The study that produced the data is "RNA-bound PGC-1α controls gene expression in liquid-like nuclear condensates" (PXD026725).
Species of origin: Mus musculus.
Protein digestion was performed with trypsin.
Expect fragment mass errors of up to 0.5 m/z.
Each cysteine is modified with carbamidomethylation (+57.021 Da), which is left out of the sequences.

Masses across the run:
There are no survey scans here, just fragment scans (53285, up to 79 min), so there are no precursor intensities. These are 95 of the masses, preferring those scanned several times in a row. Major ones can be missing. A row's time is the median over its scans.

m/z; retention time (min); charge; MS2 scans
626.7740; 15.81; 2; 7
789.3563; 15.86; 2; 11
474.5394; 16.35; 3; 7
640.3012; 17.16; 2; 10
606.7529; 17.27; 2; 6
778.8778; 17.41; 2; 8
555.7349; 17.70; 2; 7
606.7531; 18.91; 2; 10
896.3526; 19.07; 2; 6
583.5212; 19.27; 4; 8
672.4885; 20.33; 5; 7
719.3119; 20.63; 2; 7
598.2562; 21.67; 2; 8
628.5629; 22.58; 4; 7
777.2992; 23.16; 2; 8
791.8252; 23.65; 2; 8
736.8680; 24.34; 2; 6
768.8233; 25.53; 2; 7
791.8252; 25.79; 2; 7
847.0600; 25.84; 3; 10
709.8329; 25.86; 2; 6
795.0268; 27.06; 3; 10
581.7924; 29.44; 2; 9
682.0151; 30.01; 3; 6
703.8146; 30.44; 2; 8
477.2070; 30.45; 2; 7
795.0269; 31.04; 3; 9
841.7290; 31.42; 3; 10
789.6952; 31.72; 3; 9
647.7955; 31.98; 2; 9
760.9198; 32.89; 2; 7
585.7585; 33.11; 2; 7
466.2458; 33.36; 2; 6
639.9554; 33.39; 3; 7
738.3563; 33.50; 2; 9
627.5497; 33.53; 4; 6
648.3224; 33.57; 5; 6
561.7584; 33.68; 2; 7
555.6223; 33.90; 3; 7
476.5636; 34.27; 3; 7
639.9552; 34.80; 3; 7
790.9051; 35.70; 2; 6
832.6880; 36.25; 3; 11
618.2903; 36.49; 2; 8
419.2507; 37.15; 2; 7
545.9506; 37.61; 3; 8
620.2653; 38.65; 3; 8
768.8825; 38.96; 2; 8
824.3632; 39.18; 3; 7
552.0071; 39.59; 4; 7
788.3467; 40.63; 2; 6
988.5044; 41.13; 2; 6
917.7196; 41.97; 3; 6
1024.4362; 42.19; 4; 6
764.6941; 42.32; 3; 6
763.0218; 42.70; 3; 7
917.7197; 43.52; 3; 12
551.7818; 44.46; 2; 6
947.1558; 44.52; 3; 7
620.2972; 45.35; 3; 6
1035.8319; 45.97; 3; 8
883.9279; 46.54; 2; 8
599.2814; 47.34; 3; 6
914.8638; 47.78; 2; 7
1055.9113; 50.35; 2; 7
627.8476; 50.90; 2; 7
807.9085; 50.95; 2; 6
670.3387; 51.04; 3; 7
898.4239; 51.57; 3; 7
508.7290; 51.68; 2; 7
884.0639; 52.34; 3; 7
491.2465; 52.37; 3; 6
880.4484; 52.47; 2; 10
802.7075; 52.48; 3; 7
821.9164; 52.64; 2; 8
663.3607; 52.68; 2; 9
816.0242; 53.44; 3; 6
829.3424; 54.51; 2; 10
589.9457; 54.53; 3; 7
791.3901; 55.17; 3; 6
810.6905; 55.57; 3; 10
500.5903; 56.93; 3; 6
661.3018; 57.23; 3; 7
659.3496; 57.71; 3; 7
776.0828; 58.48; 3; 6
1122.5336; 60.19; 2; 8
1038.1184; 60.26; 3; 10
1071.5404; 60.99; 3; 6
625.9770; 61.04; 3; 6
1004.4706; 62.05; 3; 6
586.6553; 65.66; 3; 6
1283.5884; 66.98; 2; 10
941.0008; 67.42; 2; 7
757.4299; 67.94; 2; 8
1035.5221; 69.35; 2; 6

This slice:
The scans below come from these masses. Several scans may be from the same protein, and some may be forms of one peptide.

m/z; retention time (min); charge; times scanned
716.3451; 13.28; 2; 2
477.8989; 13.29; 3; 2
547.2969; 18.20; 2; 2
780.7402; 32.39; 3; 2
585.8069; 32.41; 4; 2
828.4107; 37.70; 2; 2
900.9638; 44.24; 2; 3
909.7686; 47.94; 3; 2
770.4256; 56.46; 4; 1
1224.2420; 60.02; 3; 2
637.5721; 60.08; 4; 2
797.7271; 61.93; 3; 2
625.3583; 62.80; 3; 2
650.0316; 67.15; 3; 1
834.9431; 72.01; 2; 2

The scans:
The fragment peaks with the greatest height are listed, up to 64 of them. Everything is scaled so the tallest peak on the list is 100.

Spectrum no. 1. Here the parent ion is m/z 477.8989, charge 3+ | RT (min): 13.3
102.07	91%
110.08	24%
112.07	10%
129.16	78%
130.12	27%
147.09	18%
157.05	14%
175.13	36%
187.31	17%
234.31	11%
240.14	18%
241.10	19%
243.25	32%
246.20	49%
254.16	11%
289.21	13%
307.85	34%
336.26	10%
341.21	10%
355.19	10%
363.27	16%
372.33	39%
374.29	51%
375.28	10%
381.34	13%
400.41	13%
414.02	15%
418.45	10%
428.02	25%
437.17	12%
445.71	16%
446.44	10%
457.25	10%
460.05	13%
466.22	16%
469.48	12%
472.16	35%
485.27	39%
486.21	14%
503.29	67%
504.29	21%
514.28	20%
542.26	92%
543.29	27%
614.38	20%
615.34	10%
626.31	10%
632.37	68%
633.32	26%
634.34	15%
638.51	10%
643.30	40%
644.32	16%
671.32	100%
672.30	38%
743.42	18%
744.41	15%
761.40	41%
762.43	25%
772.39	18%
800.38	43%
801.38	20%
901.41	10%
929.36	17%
Leading candidate: RPSSGGEEEEKAR
Match confidence: secure, 99%
Source protein: Cell cycle and apoptosis regulator protein 2 (Ccar2, Q8VDP4)
Peak annotations: [(129.16, "a1"), (175.13, "y1"), (243.25, "b5(2+)"), (246.20, "y2"), (254.16, "b2"), (336.26, "b7(2+)"), (341.21, "b3"), (374.29, "y3"), (375.28, "y3 M+1"), (381.34, "y6(2+)"), (445.71, "y7(2+)"), (472.16, "precursor-H2O(3+)"), (485.27, "b5"), (486.21, "b5 M+1"), (503.29, "y4"), (504.29, "y4 M+1"), (542.26, "b6"), (543.29, "b6 M+1"), (614.38, "y5-H2O"), (632.37, "y5"), (633.32, "y5 M+1"), (638.51, "y12(2+)"), (671.32, "b7"), (672.30, "b7 M+1"), (743.42, "y6-H2O"), (761.40, "y6"), (762.43, "y6 M+1"), (800.38, "b8"), (801.38, "b8 M+1"), (929.36, "b9")]

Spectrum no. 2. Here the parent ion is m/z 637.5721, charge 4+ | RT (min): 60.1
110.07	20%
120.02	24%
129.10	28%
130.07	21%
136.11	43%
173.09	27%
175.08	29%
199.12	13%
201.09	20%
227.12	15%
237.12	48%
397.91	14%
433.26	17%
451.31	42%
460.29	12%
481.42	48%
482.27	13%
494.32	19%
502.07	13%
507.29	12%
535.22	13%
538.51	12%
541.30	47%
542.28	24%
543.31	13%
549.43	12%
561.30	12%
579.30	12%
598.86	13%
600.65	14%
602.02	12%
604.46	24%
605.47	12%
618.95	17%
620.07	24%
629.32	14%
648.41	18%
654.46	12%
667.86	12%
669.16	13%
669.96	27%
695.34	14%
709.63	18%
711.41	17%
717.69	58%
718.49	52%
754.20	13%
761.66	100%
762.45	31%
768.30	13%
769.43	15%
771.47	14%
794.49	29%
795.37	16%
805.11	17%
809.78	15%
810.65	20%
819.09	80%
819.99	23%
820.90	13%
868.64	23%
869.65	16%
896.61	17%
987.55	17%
Leading candidate: VHLTPYTVDSPTCDFLELQRR
Match confidence: secure, 99%
Source protein: Cell cycle and apoptosis regulator protein 2 (Ccar2, Q8VDP4)
Peak annotations: [(110.07, "imm H"), (120.02, "imm F"), (136.11, "imm Y"), (175.08, "y1"), (237.12, "b2"), (433.26, "b4-H2O"), (451.31, "b4"), (481.42, "y7(2+)"), (618.95, "y9(2+)"), (711.41, "b6"), (717.69, "y11(2+)"), (761.66, "y12(2+)"), (819.09, "y13(2+)"), (868.64, "y14(2+)")]

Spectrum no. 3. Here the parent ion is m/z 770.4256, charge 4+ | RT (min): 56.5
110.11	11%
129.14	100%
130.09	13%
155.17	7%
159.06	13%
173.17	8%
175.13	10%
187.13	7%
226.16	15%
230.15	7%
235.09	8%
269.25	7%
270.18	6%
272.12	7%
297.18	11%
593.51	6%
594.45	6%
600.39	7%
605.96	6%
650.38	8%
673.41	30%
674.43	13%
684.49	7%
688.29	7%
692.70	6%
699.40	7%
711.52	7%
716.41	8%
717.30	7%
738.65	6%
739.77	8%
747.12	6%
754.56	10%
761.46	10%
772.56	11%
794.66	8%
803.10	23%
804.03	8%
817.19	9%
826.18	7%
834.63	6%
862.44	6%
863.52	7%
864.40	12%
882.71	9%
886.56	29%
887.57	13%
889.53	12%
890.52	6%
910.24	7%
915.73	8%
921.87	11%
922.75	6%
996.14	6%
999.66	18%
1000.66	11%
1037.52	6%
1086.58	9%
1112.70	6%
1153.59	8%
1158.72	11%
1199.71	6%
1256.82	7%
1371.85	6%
Leading candidate: STKPGAAPTEHKGLVPHNGSLINVGSLLQR
Match confidence: secure, 99%
Source protein: Cell cycle and apoptosis regulator protein 2 (Ccar2, Q8VDP4)
Peak annotations: [(110.11, "imm H"), (159.06, "b3(2+)"), (175.13, "y1"), (673.41, "y6"), (674.43, "y6 M+1"), (754.56, "y14(2+) or y7-H2O"), (772.56, "y7"), (803.10, "y15(2+)"), (886.56, "y8"), (887.57, "y8 M+1"), (889.53, "y26(3+)"), (921.87, "y27(3+)"), (999.66, "y9"), (1000.66, "y9 M+1"), (1112.70, "y10"), (1199.71, "y11"), (1256.82, "y12")]

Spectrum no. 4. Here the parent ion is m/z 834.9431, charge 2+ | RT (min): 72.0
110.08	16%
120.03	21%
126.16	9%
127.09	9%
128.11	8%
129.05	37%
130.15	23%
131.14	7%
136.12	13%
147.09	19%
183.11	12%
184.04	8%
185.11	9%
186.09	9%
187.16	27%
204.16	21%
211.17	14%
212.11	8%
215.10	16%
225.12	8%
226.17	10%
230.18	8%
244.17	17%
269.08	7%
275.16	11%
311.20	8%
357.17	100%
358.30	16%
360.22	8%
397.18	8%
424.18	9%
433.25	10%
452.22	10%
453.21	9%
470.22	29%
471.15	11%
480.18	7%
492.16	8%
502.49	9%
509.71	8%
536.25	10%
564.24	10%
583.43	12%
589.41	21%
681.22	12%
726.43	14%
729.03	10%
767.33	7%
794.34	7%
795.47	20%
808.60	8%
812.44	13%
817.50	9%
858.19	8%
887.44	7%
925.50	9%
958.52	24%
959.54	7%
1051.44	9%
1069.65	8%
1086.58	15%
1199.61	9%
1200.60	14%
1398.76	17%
Leading candidate: DASPVVIEPSSVLNGGK
Match confidence: favoured, 80%
Close rivals: something else - outside chance, 20%
Peak annotations: [(129.05, "y1-H2O"), (147.09, "y1"), (186.09, "y2-H2O"), (187.16, "b2"), (204.16, "y2"), (244.17, "y3-NH3"), (357.17, "y4-H2O"), (358.30, "y4-H2O M+1"), (452.22, "b5-H2O"), (470.22, "b5"), (471.15, "b5 M+1"), (794.34, "b8-NH3"), (1199.61, "y12")]

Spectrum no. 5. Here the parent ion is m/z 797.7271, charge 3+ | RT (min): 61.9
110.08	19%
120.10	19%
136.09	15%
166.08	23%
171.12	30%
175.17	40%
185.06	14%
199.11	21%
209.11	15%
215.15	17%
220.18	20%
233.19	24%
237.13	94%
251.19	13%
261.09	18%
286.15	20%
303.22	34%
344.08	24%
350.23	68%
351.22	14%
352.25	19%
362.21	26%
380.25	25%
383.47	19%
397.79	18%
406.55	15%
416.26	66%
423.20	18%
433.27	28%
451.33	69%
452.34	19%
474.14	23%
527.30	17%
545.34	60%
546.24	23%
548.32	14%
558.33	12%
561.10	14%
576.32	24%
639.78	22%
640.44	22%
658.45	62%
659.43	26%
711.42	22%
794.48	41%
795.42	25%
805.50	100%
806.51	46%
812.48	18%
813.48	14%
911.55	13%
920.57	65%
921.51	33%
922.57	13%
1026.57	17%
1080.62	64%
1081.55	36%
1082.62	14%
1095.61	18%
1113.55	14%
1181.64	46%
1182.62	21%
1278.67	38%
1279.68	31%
Relative to scan 2, this peptide measures about 156.10 Da lighter. Shared peaks include scan 2's b2, b4, b6 and y1. Shifted by that mass, divided by the ion's charge: scan 2's y11(2+) to 639.78 (y10(2+) here).
Leading candidate: VHLTPYTVDSPTCDFLELQR
Match confidence: secure, 99%
Source protein: Cell cycle and apoptosis regulator protein 2 (Ccar2, Q8VDP4)
Peak annotations: [(110.08, "imm H"), (120.10, "imm F"), (136.09, "imm Y"), (175.17, "y1"), (209.11, "a2 or y3(2+)"), (237.13, "b2"), (303.22, "y2"), (350.23, "b3"), (351.22, "b3 M+1"), (416.26, "y3"), (433.27, "b4-H2O"), (451.33, "b4"), (452.34, "b4 M+1"), (527.30, "y4-H2O"), (545.34, "y4"), (546.24, "y4 M+1"), (548.32, "b5"), (639.78, "y10(2+)"), (658.45, "y5"), (659.43, "y5 M+1"), (711.42, "b6"), (805.50, "y6"), (806.51, "y6 M+1"), (812.48, "b7"), (911.55, "b8"), (920.57, "y7"), (921.51, "y7 M+1"), (1026.57, "b9"), (1080.62, "y8"), (1081.55, "y8 M+1"), (1095.61, "b10-H2O"), (1113.55, "b10"), (1181.64, "y9"), (1182.62, "y9 M+1"), (1278.67, "y10"), (1279.68, "y10 M+1")]

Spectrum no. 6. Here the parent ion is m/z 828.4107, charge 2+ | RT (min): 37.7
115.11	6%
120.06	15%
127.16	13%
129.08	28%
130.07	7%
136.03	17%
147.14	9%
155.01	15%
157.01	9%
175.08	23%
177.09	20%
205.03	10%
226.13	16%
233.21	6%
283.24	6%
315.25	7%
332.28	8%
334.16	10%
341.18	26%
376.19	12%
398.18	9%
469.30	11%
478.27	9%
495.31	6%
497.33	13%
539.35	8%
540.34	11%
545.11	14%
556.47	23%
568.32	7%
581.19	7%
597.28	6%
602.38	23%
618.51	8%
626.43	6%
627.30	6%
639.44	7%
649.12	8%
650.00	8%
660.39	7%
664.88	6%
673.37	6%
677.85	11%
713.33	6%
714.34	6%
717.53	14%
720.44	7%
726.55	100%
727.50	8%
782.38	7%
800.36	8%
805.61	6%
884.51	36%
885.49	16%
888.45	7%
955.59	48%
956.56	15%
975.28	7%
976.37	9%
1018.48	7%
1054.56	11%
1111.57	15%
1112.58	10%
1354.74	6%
Leading candidate: GFPGADGVAGPKGPSGER
Match confidence: secure, 99%
Source protein: Collagen alpha-1(I) chain (Col1a1, P11087)
Peak annotations: [(120.06, "imm F"), (157.01, "y1-H2O"), (175.08, "y1"), (177.09, "a2"), (205.03, "b2"), (341.18, "b4-H2O"), (469.30, "y10-H2O(2+)"), (478.27, "y10(2+)"), (545.11, "b6 or y5"), (556.47, "y12(2+) or b13(2+)"), (602.38, "y6 or b7"), (673.37, "a8"), (677.85, "y15(2+)"), (713.33, "y7-NH3"), (717.53, "y16-H2O(2+)"), (726.55, "y16(2+)"), (800.36, "y17(2+)"), (884.51, "y9"), (885.49, "y9 M+1"), (955.59, "y10"), (956.56, "y10 M+1"), (1054.56, "y11 or b12"), (1111.57, "y12 or b13"), (1354.74, "y15")]

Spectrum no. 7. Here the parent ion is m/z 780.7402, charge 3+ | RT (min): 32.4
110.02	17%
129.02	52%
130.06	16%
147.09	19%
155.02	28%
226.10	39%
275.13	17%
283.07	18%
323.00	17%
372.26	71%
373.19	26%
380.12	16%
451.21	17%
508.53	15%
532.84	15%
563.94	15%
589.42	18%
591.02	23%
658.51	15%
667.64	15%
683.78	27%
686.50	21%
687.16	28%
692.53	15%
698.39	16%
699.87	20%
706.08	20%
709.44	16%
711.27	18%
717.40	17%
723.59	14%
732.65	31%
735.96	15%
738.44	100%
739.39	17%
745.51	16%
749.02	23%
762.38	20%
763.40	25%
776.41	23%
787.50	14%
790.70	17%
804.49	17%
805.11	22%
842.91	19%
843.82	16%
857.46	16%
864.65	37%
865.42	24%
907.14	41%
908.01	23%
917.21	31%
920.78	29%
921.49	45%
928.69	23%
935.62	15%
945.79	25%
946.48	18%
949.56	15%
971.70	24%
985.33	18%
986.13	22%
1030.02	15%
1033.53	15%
Leading candidate: GAPGPAGPKGSPGEAGRPGEAGLPGAK
Match confidence: secure, 99%
Source protein: Collagen alpha-1(I) chain (Col1a1, P11087)
Peak annotations: [(129.02, "b2"), (147.09, "y1"), (226.10, "b3"), (275.13, "y3"), (283.07, "b4"), (372.26, "y4"), (380.12, "b5"), (451.21, "b6"), (591.02, "y13(2+)"), (732.65, "y16(2+)"), (738.44, "y25(3+)"), (804.49, "y18(2+)"), (864.65, "b20(2+)"), (917.21, "y20(2+)"), (928.69, "b22(2+)"), (945.79, "y21(2+)"), (985.33, "b23(2+)"), (1030.02, "y23(2+)"), (1033.53, "b24(2+)")]

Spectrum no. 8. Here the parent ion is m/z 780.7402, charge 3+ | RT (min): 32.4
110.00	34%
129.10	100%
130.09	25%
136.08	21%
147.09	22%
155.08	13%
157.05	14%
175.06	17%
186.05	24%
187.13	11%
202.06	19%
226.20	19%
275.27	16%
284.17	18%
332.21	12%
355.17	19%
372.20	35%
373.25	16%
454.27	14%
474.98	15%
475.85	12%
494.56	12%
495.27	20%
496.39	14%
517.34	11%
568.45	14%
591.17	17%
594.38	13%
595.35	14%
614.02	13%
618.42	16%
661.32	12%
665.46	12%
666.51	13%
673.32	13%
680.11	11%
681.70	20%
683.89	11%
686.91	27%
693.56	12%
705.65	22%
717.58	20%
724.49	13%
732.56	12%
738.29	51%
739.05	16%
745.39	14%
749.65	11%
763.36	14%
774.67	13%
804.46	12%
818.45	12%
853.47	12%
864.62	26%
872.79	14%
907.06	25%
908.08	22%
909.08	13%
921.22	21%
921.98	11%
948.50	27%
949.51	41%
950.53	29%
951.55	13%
The same precursor as scan 7 and at about the same time. The peaks in common include scan 7's b20(2+), y1, y3, y4, y13(2+), y16(2+), y18(2+) and y25(3+).
Leading candidate: GAPGPAGPKGSPGEAGRPGEAGLPGAK
Match confidence: probable, 90%
Source protein: Collagen alpha-1(I) chain (Col1a1, P11087)
Peak annotations: [(110.00, "y2(2+)"), (129.10, "b2"), (147.09, "y1"), (226.20, "b3"), (275.27, "y3"), (355.17, "y4-NH3"), (372.20, "y4"), (591.17, "y13(2+)"), (595.35, "y7-H2O"), (683.89, "y15(2+)"), (732.56, "y16(2+)"), (738.29, "y25(3+)"), (804.46, "y18(2+)"), (864.62, "b20(2+)")]

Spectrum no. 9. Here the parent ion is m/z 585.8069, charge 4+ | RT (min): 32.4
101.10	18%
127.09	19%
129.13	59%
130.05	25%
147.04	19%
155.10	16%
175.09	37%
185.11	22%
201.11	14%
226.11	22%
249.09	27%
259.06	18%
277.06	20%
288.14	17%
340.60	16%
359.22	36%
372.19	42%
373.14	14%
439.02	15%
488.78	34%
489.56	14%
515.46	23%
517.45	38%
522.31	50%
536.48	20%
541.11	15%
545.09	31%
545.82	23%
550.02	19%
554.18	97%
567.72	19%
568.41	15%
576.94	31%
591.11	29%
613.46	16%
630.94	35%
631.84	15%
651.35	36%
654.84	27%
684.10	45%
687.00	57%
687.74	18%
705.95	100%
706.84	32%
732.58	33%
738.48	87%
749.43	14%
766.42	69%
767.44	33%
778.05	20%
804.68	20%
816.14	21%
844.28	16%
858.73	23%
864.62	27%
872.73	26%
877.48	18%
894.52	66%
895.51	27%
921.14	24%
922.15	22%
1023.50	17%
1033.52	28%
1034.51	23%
The same neutral mass as scan 7, at another charge and at about the same time. Recurring here: scan 7's b20(2+), b24(2+), y1, y4, y13(2+), y16(2+), y18(2+) and y25(3+).
Leading candidate: GAPGPAGPKGSPGEAGRPGEAGLPGAK
Match confidence: secure, 99%
Source protein: Collagen alpha-1(I) chain (Col1a1, P11087)
Peak annotations: [(101.10, "a2"), (129.13, "b2 or y1-H2O"), (147.04, "y1"), (201.11, "y2-NH3"), (226.11, "b3"), (372.19, "y4"), (373.14, "y4 M+1"), (488.78, "y16(3+)"), (576.94, "b20(3+)"), (591.11, "y13(2+)"), (613.46, "y7"), (630.94, "y21(3+)"), (684.10, "y15(2+)"), (687.00, "y23(3+)"), (705.95, "y24(3+)"), (732.58, "y16(2+)"), (738.48, "y25(3+)"), (804.68, "y18(2+)"), (864.62, "b20(2+)"), (877.48, "b11"), (1033.52, "b24(2+)")]

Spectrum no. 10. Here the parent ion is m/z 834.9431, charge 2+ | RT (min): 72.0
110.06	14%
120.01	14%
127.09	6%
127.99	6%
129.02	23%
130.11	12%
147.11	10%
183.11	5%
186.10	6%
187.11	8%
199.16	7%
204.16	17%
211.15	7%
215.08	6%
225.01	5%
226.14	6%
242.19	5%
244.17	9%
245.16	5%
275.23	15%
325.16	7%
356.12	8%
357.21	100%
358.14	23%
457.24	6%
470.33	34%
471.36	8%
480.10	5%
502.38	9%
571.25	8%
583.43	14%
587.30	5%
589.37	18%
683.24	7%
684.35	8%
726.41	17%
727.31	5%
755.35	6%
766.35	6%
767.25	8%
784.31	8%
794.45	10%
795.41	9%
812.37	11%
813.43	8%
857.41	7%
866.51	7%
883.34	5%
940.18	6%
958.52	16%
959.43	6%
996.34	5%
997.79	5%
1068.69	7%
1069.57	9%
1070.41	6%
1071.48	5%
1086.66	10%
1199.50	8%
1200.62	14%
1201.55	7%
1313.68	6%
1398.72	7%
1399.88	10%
Leading candidate: QEPEAEKASQTIPLK
Match confidence: probable, 85%
Close rivals: something else - outside chance, 15%
Source protein: Organic anion transporter 3 (Slc22a8, O88909)
Peak annotations: [(129.02, "y1-H2O"), (147.11, "y1"), (242.19, "y2-H2O"), (357.21, "y3"), (358.14, "y3 M+1"), (470.33, "y4"), (471.36, "y4 M+1"), (571.25, "y5"), (684.35, "b6"), (784.31, "a7"), (794.45, "b7-H2O"), (812.37, "b7"), (857.41, "y8"), (866.51, "b8-NH3"), (883.34, "b8"), (1199.50, "b11")]

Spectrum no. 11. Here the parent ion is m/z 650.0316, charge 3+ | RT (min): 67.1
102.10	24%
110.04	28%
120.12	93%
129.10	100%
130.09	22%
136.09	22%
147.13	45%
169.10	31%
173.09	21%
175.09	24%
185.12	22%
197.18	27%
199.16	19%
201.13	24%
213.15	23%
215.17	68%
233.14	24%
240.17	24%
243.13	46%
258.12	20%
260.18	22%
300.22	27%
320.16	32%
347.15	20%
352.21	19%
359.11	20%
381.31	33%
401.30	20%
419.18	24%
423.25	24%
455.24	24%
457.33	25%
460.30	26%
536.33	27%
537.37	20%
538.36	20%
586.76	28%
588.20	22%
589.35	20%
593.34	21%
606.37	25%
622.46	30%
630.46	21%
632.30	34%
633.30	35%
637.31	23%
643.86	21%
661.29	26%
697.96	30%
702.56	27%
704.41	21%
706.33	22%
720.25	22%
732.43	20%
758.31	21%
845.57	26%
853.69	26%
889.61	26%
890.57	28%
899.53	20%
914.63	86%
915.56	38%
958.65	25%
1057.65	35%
Leading candidate: LEGFFAQKLPDLETVIK
Match confidence: secure, 99%
Source protein: Deoxyribonuclease-2-alpha (Dnase2, P56542)
Peak annotations: [(120.12, "imm F"), (129.10, "y1-H2O"), (147.13, "y1"), (215.17, "a2"), (243.13, "b2"), (260.18, "y2"), (300.22, "b3"), (460.30, "y4"), (702.56, "y6"), (853.69, "y15(2+)"), (914.63, "y8"), (915.56, "y8 M+1")]

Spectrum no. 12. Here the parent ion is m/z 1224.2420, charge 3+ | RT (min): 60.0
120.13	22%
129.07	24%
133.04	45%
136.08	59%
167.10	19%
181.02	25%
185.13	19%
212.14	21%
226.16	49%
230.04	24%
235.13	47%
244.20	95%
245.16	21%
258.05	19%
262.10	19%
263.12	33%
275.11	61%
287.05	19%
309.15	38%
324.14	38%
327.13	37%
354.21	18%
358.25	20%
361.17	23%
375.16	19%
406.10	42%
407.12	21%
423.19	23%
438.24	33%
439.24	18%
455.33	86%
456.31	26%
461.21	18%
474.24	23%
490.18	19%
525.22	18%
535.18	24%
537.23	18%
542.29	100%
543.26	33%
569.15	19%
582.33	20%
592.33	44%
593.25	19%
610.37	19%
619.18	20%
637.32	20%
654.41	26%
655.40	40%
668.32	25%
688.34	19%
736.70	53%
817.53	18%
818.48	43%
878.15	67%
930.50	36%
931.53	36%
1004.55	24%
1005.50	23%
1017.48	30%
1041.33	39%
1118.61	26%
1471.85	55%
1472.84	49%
Leading candidate: VYCNMETGQTCVFPTQPSVPQKNWYISPNPK
Match confidence: secure, 99%
Source protein: Collagen alpha-1(I) chain (Col1a1, P11087)
Peak annotations: [(120.13, "imm F"), (129.07, "y1-H2O"), (136.08, "imm Y"), (212.14, "b3(2+)"), (226.16, "y2-H2O"), (235.13, "a2"), (244.20, "y2"), (263.12, "b2"), (358.25, "y3"), (423.19, "b3"), (438.24, "y4-NH3"), (455.33, "y4"), (456.31, "y4 M+1"), (525.22, "y5-NH3"), (537.23, "b4"), (542.29, "y5"), (543.26, "y5 M+1"), (637.32, "y6-H2O"), (655.40, "y6"), (668.32, "b5"), (736.70, "y12(2+)"), (818.48, "y7"), (878.15, "y15(2+)"), (1004.55, "y8"), (1041.33, "y18(2+)"), (1118.61, "y9"), (1471.85, "y12"), (1472.84, "y12 M+1")]

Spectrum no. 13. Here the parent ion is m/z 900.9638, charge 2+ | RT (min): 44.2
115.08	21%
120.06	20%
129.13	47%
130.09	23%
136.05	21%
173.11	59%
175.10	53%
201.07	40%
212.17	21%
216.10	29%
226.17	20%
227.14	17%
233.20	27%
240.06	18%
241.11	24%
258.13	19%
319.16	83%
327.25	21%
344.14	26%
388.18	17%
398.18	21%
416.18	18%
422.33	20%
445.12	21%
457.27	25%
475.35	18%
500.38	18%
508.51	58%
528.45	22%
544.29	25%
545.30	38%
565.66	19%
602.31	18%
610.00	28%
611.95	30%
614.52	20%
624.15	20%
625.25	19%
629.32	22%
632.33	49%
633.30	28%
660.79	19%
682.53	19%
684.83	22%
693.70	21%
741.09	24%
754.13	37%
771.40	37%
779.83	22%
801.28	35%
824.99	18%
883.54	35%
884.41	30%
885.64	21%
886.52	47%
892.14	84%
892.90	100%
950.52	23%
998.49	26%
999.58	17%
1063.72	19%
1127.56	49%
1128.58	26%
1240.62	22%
Leading candidate: SLSQQIENIRSPEGSR
Match confidence: secure, 99%
Source protein: Collagen alpha-1(I) chain (Col1a1, P11087)
Peak annotations: [(173.11, "a2"), (175.10, "y1"), (201.07, "b2"), (319.16, "y3"), (388.18, "a4"), (398.18, "b4-H2O"), (416.18, "b4"), (508.51, "y9(2+)"), (544.29, "b5"), (545.30, "y5"), (629.32, "a6 or y11(2+)"), (632.33, "y6"), (771.40, "y7-NH3"), (801.28, "y14(2+)"), (892.14, "precursor-H2O(2+)"), (892.90, "precursor-NH3(2+)"), (998.49, "y9-NH3"), (999.58, "y9-NH3 M+1"), (1127.56, "y10-NH3"), (1128.58, "y10-NH3 M+1"), (1240.62, "y11-NH3")]

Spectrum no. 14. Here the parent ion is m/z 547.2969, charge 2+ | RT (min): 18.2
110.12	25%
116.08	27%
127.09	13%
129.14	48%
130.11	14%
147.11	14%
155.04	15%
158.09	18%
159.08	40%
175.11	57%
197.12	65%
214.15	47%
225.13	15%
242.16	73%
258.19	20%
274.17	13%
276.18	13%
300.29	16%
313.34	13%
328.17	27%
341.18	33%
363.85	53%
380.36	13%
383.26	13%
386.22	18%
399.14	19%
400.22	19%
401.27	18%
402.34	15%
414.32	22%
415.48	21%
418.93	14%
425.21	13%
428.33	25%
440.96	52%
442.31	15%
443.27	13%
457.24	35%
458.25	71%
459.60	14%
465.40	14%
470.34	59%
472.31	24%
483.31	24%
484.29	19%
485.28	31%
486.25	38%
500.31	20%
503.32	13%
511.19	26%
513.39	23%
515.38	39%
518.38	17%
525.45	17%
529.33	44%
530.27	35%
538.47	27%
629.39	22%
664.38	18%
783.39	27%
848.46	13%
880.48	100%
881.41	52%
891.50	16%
Leading candidate: GRPGPPGTAGAR
Match confidence: secure, 99%
Source protein: Collagen alpha-1(I) chain (Col1a1, P11087)
Peak annotations: [(158.09, "y1-NH3"), (175.11, "y1"), (197.12, "b2-NH3"), (214.15, "b2"), (363.85, "y8(2+)"), (440.96, "y10(2+)"), (465.40, "b5"), (538.47, "precursor-H2O(2+)"), (629.39, "y7"), (783.39, "y9"), (848.46, "b10"), (880.48, "y10"), (881.41, "y10 M+1")]

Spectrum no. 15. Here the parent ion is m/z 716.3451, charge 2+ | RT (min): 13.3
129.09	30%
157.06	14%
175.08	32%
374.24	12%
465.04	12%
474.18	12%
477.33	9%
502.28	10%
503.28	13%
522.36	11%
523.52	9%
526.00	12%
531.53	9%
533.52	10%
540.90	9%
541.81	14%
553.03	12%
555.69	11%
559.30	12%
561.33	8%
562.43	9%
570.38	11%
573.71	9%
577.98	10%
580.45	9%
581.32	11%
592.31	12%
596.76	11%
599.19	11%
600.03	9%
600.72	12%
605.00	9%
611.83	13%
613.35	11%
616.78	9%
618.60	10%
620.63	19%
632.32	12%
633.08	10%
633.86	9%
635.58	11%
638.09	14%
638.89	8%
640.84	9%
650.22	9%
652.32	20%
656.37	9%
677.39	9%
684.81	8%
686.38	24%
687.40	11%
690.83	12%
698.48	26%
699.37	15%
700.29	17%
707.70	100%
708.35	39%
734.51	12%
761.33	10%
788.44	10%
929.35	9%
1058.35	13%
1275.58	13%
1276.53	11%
Same neutral mass as scan 1, in a different charge state and at about the same time. Recurring here: that scan's b9, y1, y3, y4, y5 and y6.
Leading candidate: RPSSGGEEEEKAR
Match confidence: secure, 99%
Source protein: Cell cycle and apoptosis regulator protein 2 (Ccar2, Q8VDP4)
Peak annotations: [(129.09, "a1"), (157.06, "y1-H2O"), (175.08, "y1"), (374.24, "y3"), (474.18, "y8(2+)"), (503.28, "y4"), (632.32, "y5"), (707.70, "precursor-H2O(2+)"), (761.33, "y6"), (929.35, "b9"), (1058.35, "b10"), (1275.58, "y12"), (1276.53, "y12 M+1")]

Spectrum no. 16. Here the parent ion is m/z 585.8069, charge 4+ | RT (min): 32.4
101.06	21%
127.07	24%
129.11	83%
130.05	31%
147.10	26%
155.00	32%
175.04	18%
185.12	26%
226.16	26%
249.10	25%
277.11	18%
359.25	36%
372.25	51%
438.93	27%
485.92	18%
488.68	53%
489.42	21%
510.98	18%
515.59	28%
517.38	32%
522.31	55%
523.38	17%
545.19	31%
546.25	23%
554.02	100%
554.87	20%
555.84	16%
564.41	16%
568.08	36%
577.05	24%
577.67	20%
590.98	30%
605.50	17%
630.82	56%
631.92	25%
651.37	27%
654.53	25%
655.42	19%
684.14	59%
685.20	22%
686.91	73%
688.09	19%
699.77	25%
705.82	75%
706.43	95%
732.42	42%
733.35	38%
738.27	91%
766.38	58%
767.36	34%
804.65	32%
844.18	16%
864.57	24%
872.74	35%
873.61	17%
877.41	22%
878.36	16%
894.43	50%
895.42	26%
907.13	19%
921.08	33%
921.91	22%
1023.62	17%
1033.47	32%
Same precursor as scan 9 and at about the same time. Shared peaks include that scan's y15(2+), y16(2+), y16(3+), y18(2+), y21(3+), y23(3+), y24(3+) and y25(3+).
Leading candidate: GAPGPAGPKGSPGEAGRPGEAGLPGAK
Match confidence: secure, 99%
Source protein: Collagen alpha-1(I) chain (Col1a1, P11087)
Peak annotations: [(101.06, "a2"), (129.11, "b2"), (147.10, "y1"), (226.16, "b3"), (372.25, "y4"), (488.68, "y16(3+)"), (590.98, "y13(2+)"), (605.50, "b8"), (630.82, "y21(3+)"), (654.53, "y22(3+)"), (684.14, "y15(2+)"), (686.91, "y23(3+)"), (705.82, "y24(3+)"), (732.42, "y16(2+)"), (738.27, "y25(3+)"), (804.65, "y18(2+)"), (864.57, "b20(2+)"), (877.41, "b11"), (878.36, "b11 M+1"), (1033.47, "b24(2+)")]

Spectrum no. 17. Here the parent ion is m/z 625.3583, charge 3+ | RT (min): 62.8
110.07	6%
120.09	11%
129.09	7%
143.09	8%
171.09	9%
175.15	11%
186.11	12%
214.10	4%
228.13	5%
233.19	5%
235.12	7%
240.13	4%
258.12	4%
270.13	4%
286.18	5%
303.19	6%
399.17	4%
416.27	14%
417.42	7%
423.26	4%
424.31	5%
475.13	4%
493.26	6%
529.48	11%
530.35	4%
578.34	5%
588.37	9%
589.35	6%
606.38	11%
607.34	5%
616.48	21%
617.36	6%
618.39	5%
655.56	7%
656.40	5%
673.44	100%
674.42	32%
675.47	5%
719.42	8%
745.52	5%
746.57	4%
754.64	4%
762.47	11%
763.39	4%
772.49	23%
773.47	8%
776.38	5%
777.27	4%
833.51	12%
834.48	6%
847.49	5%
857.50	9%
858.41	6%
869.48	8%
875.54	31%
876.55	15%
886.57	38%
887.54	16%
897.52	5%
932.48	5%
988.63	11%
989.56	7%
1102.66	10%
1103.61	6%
Relative to scan 3, this peptide measures about 1204.62 Da lighter. Recurring here: scan 3's y1, y6, y7 and y8.
Leading candidate: GLVPHNGSLINVGSLLQR
Match confidence: secure, 99%
Source protein: Cell cycle and apoptosis regulator protein 2 (Ccar2, Q8VDP4)
Peak annotations: [(110.07, "imm H"), (143.09, "a2"), (171.09, "b2"), (175.15, "y1"), (270.13, "b3"), (286.18, "y2-NH3"), (303.19, "y2"), (416.27, "y3"), (529.48, "y4"), (530.35, "y4 M+1"), (606.38, "y17(3+)"), (616.48, "y5"), (617.36, "y5 M+1"), (673.44, "y6"), (674.42, "y6 M+1"), (762.47, "b8"), (763.39, "b8 M+1"), (772.49, "y7"), (773.47, "y7 M+1"), (857.50, "b9-H2O"), (858.41, "b9-H2O M+1"), (875.54, "b9"), (876.55, "b9 M+1"), (886.57, "y8"), (887.54, "y8 M+1"), (988.63, "b10"), (989.56, "b10 M+1"), (1102.66, "b11"), (1103.61, "b11 M+1")]

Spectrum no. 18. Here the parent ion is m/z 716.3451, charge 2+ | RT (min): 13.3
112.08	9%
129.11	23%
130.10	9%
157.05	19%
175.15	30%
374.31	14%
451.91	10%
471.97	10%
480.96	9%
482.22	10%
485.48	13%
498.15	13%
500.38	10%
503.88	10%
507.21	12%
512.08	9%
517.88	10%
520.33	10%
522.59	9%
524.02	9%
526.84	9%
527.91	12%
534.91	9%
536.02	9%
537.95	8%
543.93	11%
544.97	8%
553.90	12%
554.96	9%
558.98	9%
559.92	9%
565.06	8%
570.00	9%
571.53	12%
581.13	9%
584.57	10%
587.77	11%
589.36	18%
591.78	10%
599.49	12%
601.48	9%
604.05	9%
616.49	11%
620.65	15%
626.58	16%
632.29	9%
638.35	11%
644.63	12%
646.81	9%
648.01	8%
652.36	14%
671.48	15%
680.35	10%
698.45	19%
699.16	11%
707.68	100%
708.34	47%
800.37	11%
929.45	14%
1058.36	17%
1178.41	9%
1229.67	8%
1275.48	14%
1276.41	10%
The same precursor as scan 15 and at about the same time. Shared peaks include that scan's b9, b10, y1, y3, y5 and y12.
Leading candidate: RPSSGGEEEEKAR
Match confidence: secure, 99%
Source protein: Cell cycle and apoptosis regulator protein 2 (Ccar2, Q8VDP4)
Peak annotations: [(129.11, "a1"), (175.15, "y1"), (374.31, "y3"), (485.48, "b5"), (632.29, "y5"), (638.35, "y12(2+)"), (671.48, "b7"), (707.68, "precursor-H2O(2+)"), (800.37, "b8"), (929.45, "b9"), (1058.36, "b10"), (1178.41, "y11"), (1275.48, "y12"), (1276.41, "y12 M+1")]

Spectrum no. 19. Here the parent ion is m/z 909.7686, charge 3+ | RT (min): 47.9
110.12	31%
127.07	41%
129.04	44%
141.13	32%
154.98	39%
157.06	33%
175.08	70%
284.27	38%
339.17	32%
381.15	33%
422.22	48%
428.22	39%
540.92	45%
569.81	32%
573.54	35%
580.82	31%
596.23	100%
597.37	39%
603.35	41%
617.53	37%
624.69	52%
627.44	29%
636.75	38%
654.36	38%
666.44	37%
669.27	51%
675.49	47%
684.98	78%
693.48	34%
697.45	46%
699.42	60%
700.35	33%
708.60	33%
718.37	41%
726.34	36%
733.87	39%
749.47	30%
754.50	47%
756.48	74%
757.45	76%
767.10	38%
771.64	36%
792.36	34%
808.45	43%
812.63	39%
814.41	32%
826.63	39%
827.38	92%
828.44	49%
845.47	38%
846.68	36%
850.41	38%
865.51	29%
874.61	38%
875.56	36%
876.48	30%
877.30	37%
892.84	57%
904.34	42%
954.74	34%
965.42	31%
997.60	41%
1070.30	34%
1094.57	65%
Leading candidate: QGPSGSSGERGPPGPMGPPGLAGPPGESGR
Match confidence: probable, 90%
Source protein: Collagen alpha-1(I) chain (Col1a1, P11087)
Peak annotations: [(175.08, "y1"), (699.42, "y7"), (700.35, "y7 M+1"), (756.48, "y8"), (827.38, "y9"), (828.44, "y9 M+1"), (865.51, "b19(2+)"), (892.84, "y20(2+)"), (997.60, "y11"), (1094.57, "y12")]

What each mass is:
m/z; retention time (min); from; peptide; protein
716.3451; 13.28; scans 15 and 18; RPSSGGEEEEKAR; Ccar2
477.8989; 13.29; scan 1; RPSSGGEEEEKAR; Ccar2
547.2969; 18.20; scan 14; GRPGPPGTAGAR; Col1a1
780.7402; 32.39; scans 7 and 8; GAPGPAGPKGSPGEAGRPGEAGLPGAK; Col1a1
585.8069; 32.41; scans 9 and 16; GAPGPAGPKGSPGEAGRPGEAGLPGAK; Col1a1
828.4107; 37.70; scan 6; GFPGADGVAGPKGPSGER; Col1a1
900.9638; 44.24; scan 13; SLSQQIENIRSPEGSR; Col1a1
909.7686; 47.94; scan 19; QGPSGSSGERGPPGPMGPPGLAGPPGESGR; Col1a1
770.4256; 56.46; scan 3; STKPGAAPTEHKGLVPHNGSLINVGSLLQR; Ccar2
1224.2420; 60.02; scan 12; VYCNMETGQTCVFPTQPSVPQKNWYISPNPK; Col1a1
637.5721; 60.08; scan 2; VHLTPYTVDSPTCDFLELQRR; Ccar2
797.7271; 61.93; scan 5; VHLTPYTVDSPTCDFLELQR; Ccar2
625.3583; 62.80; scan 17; GLVPHNGSLINVGSLLQR; Ccar2
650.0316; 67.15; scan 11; LEGFFAQKLPDLETVIK; Dnase2
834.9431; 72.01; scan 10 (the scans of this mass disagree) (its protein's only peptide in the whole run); QEPEAEKASQTIPLK; Slc22a8 (rests on one peptide)

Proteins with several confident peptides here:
- Scans 1, 2, 3, 5, 15, 17 and 18: 5 peptides of Cell cycle and apoptosis regulator protein 2 (Ccar2, Q8VDP4). These scans cover residues 226-246, 623-635 and 788-817 of its 922 residues.
- Scans 6, 7, 8, 9, 12, 13, 14, 16 and 19: 6 peptides of Collagen alpha-1(I) chain (Col1a1, P11087). These scans cover residues 300-311, 483-527, 974-1003, 1226-1241 and 1278-1308 of its 1453 residues.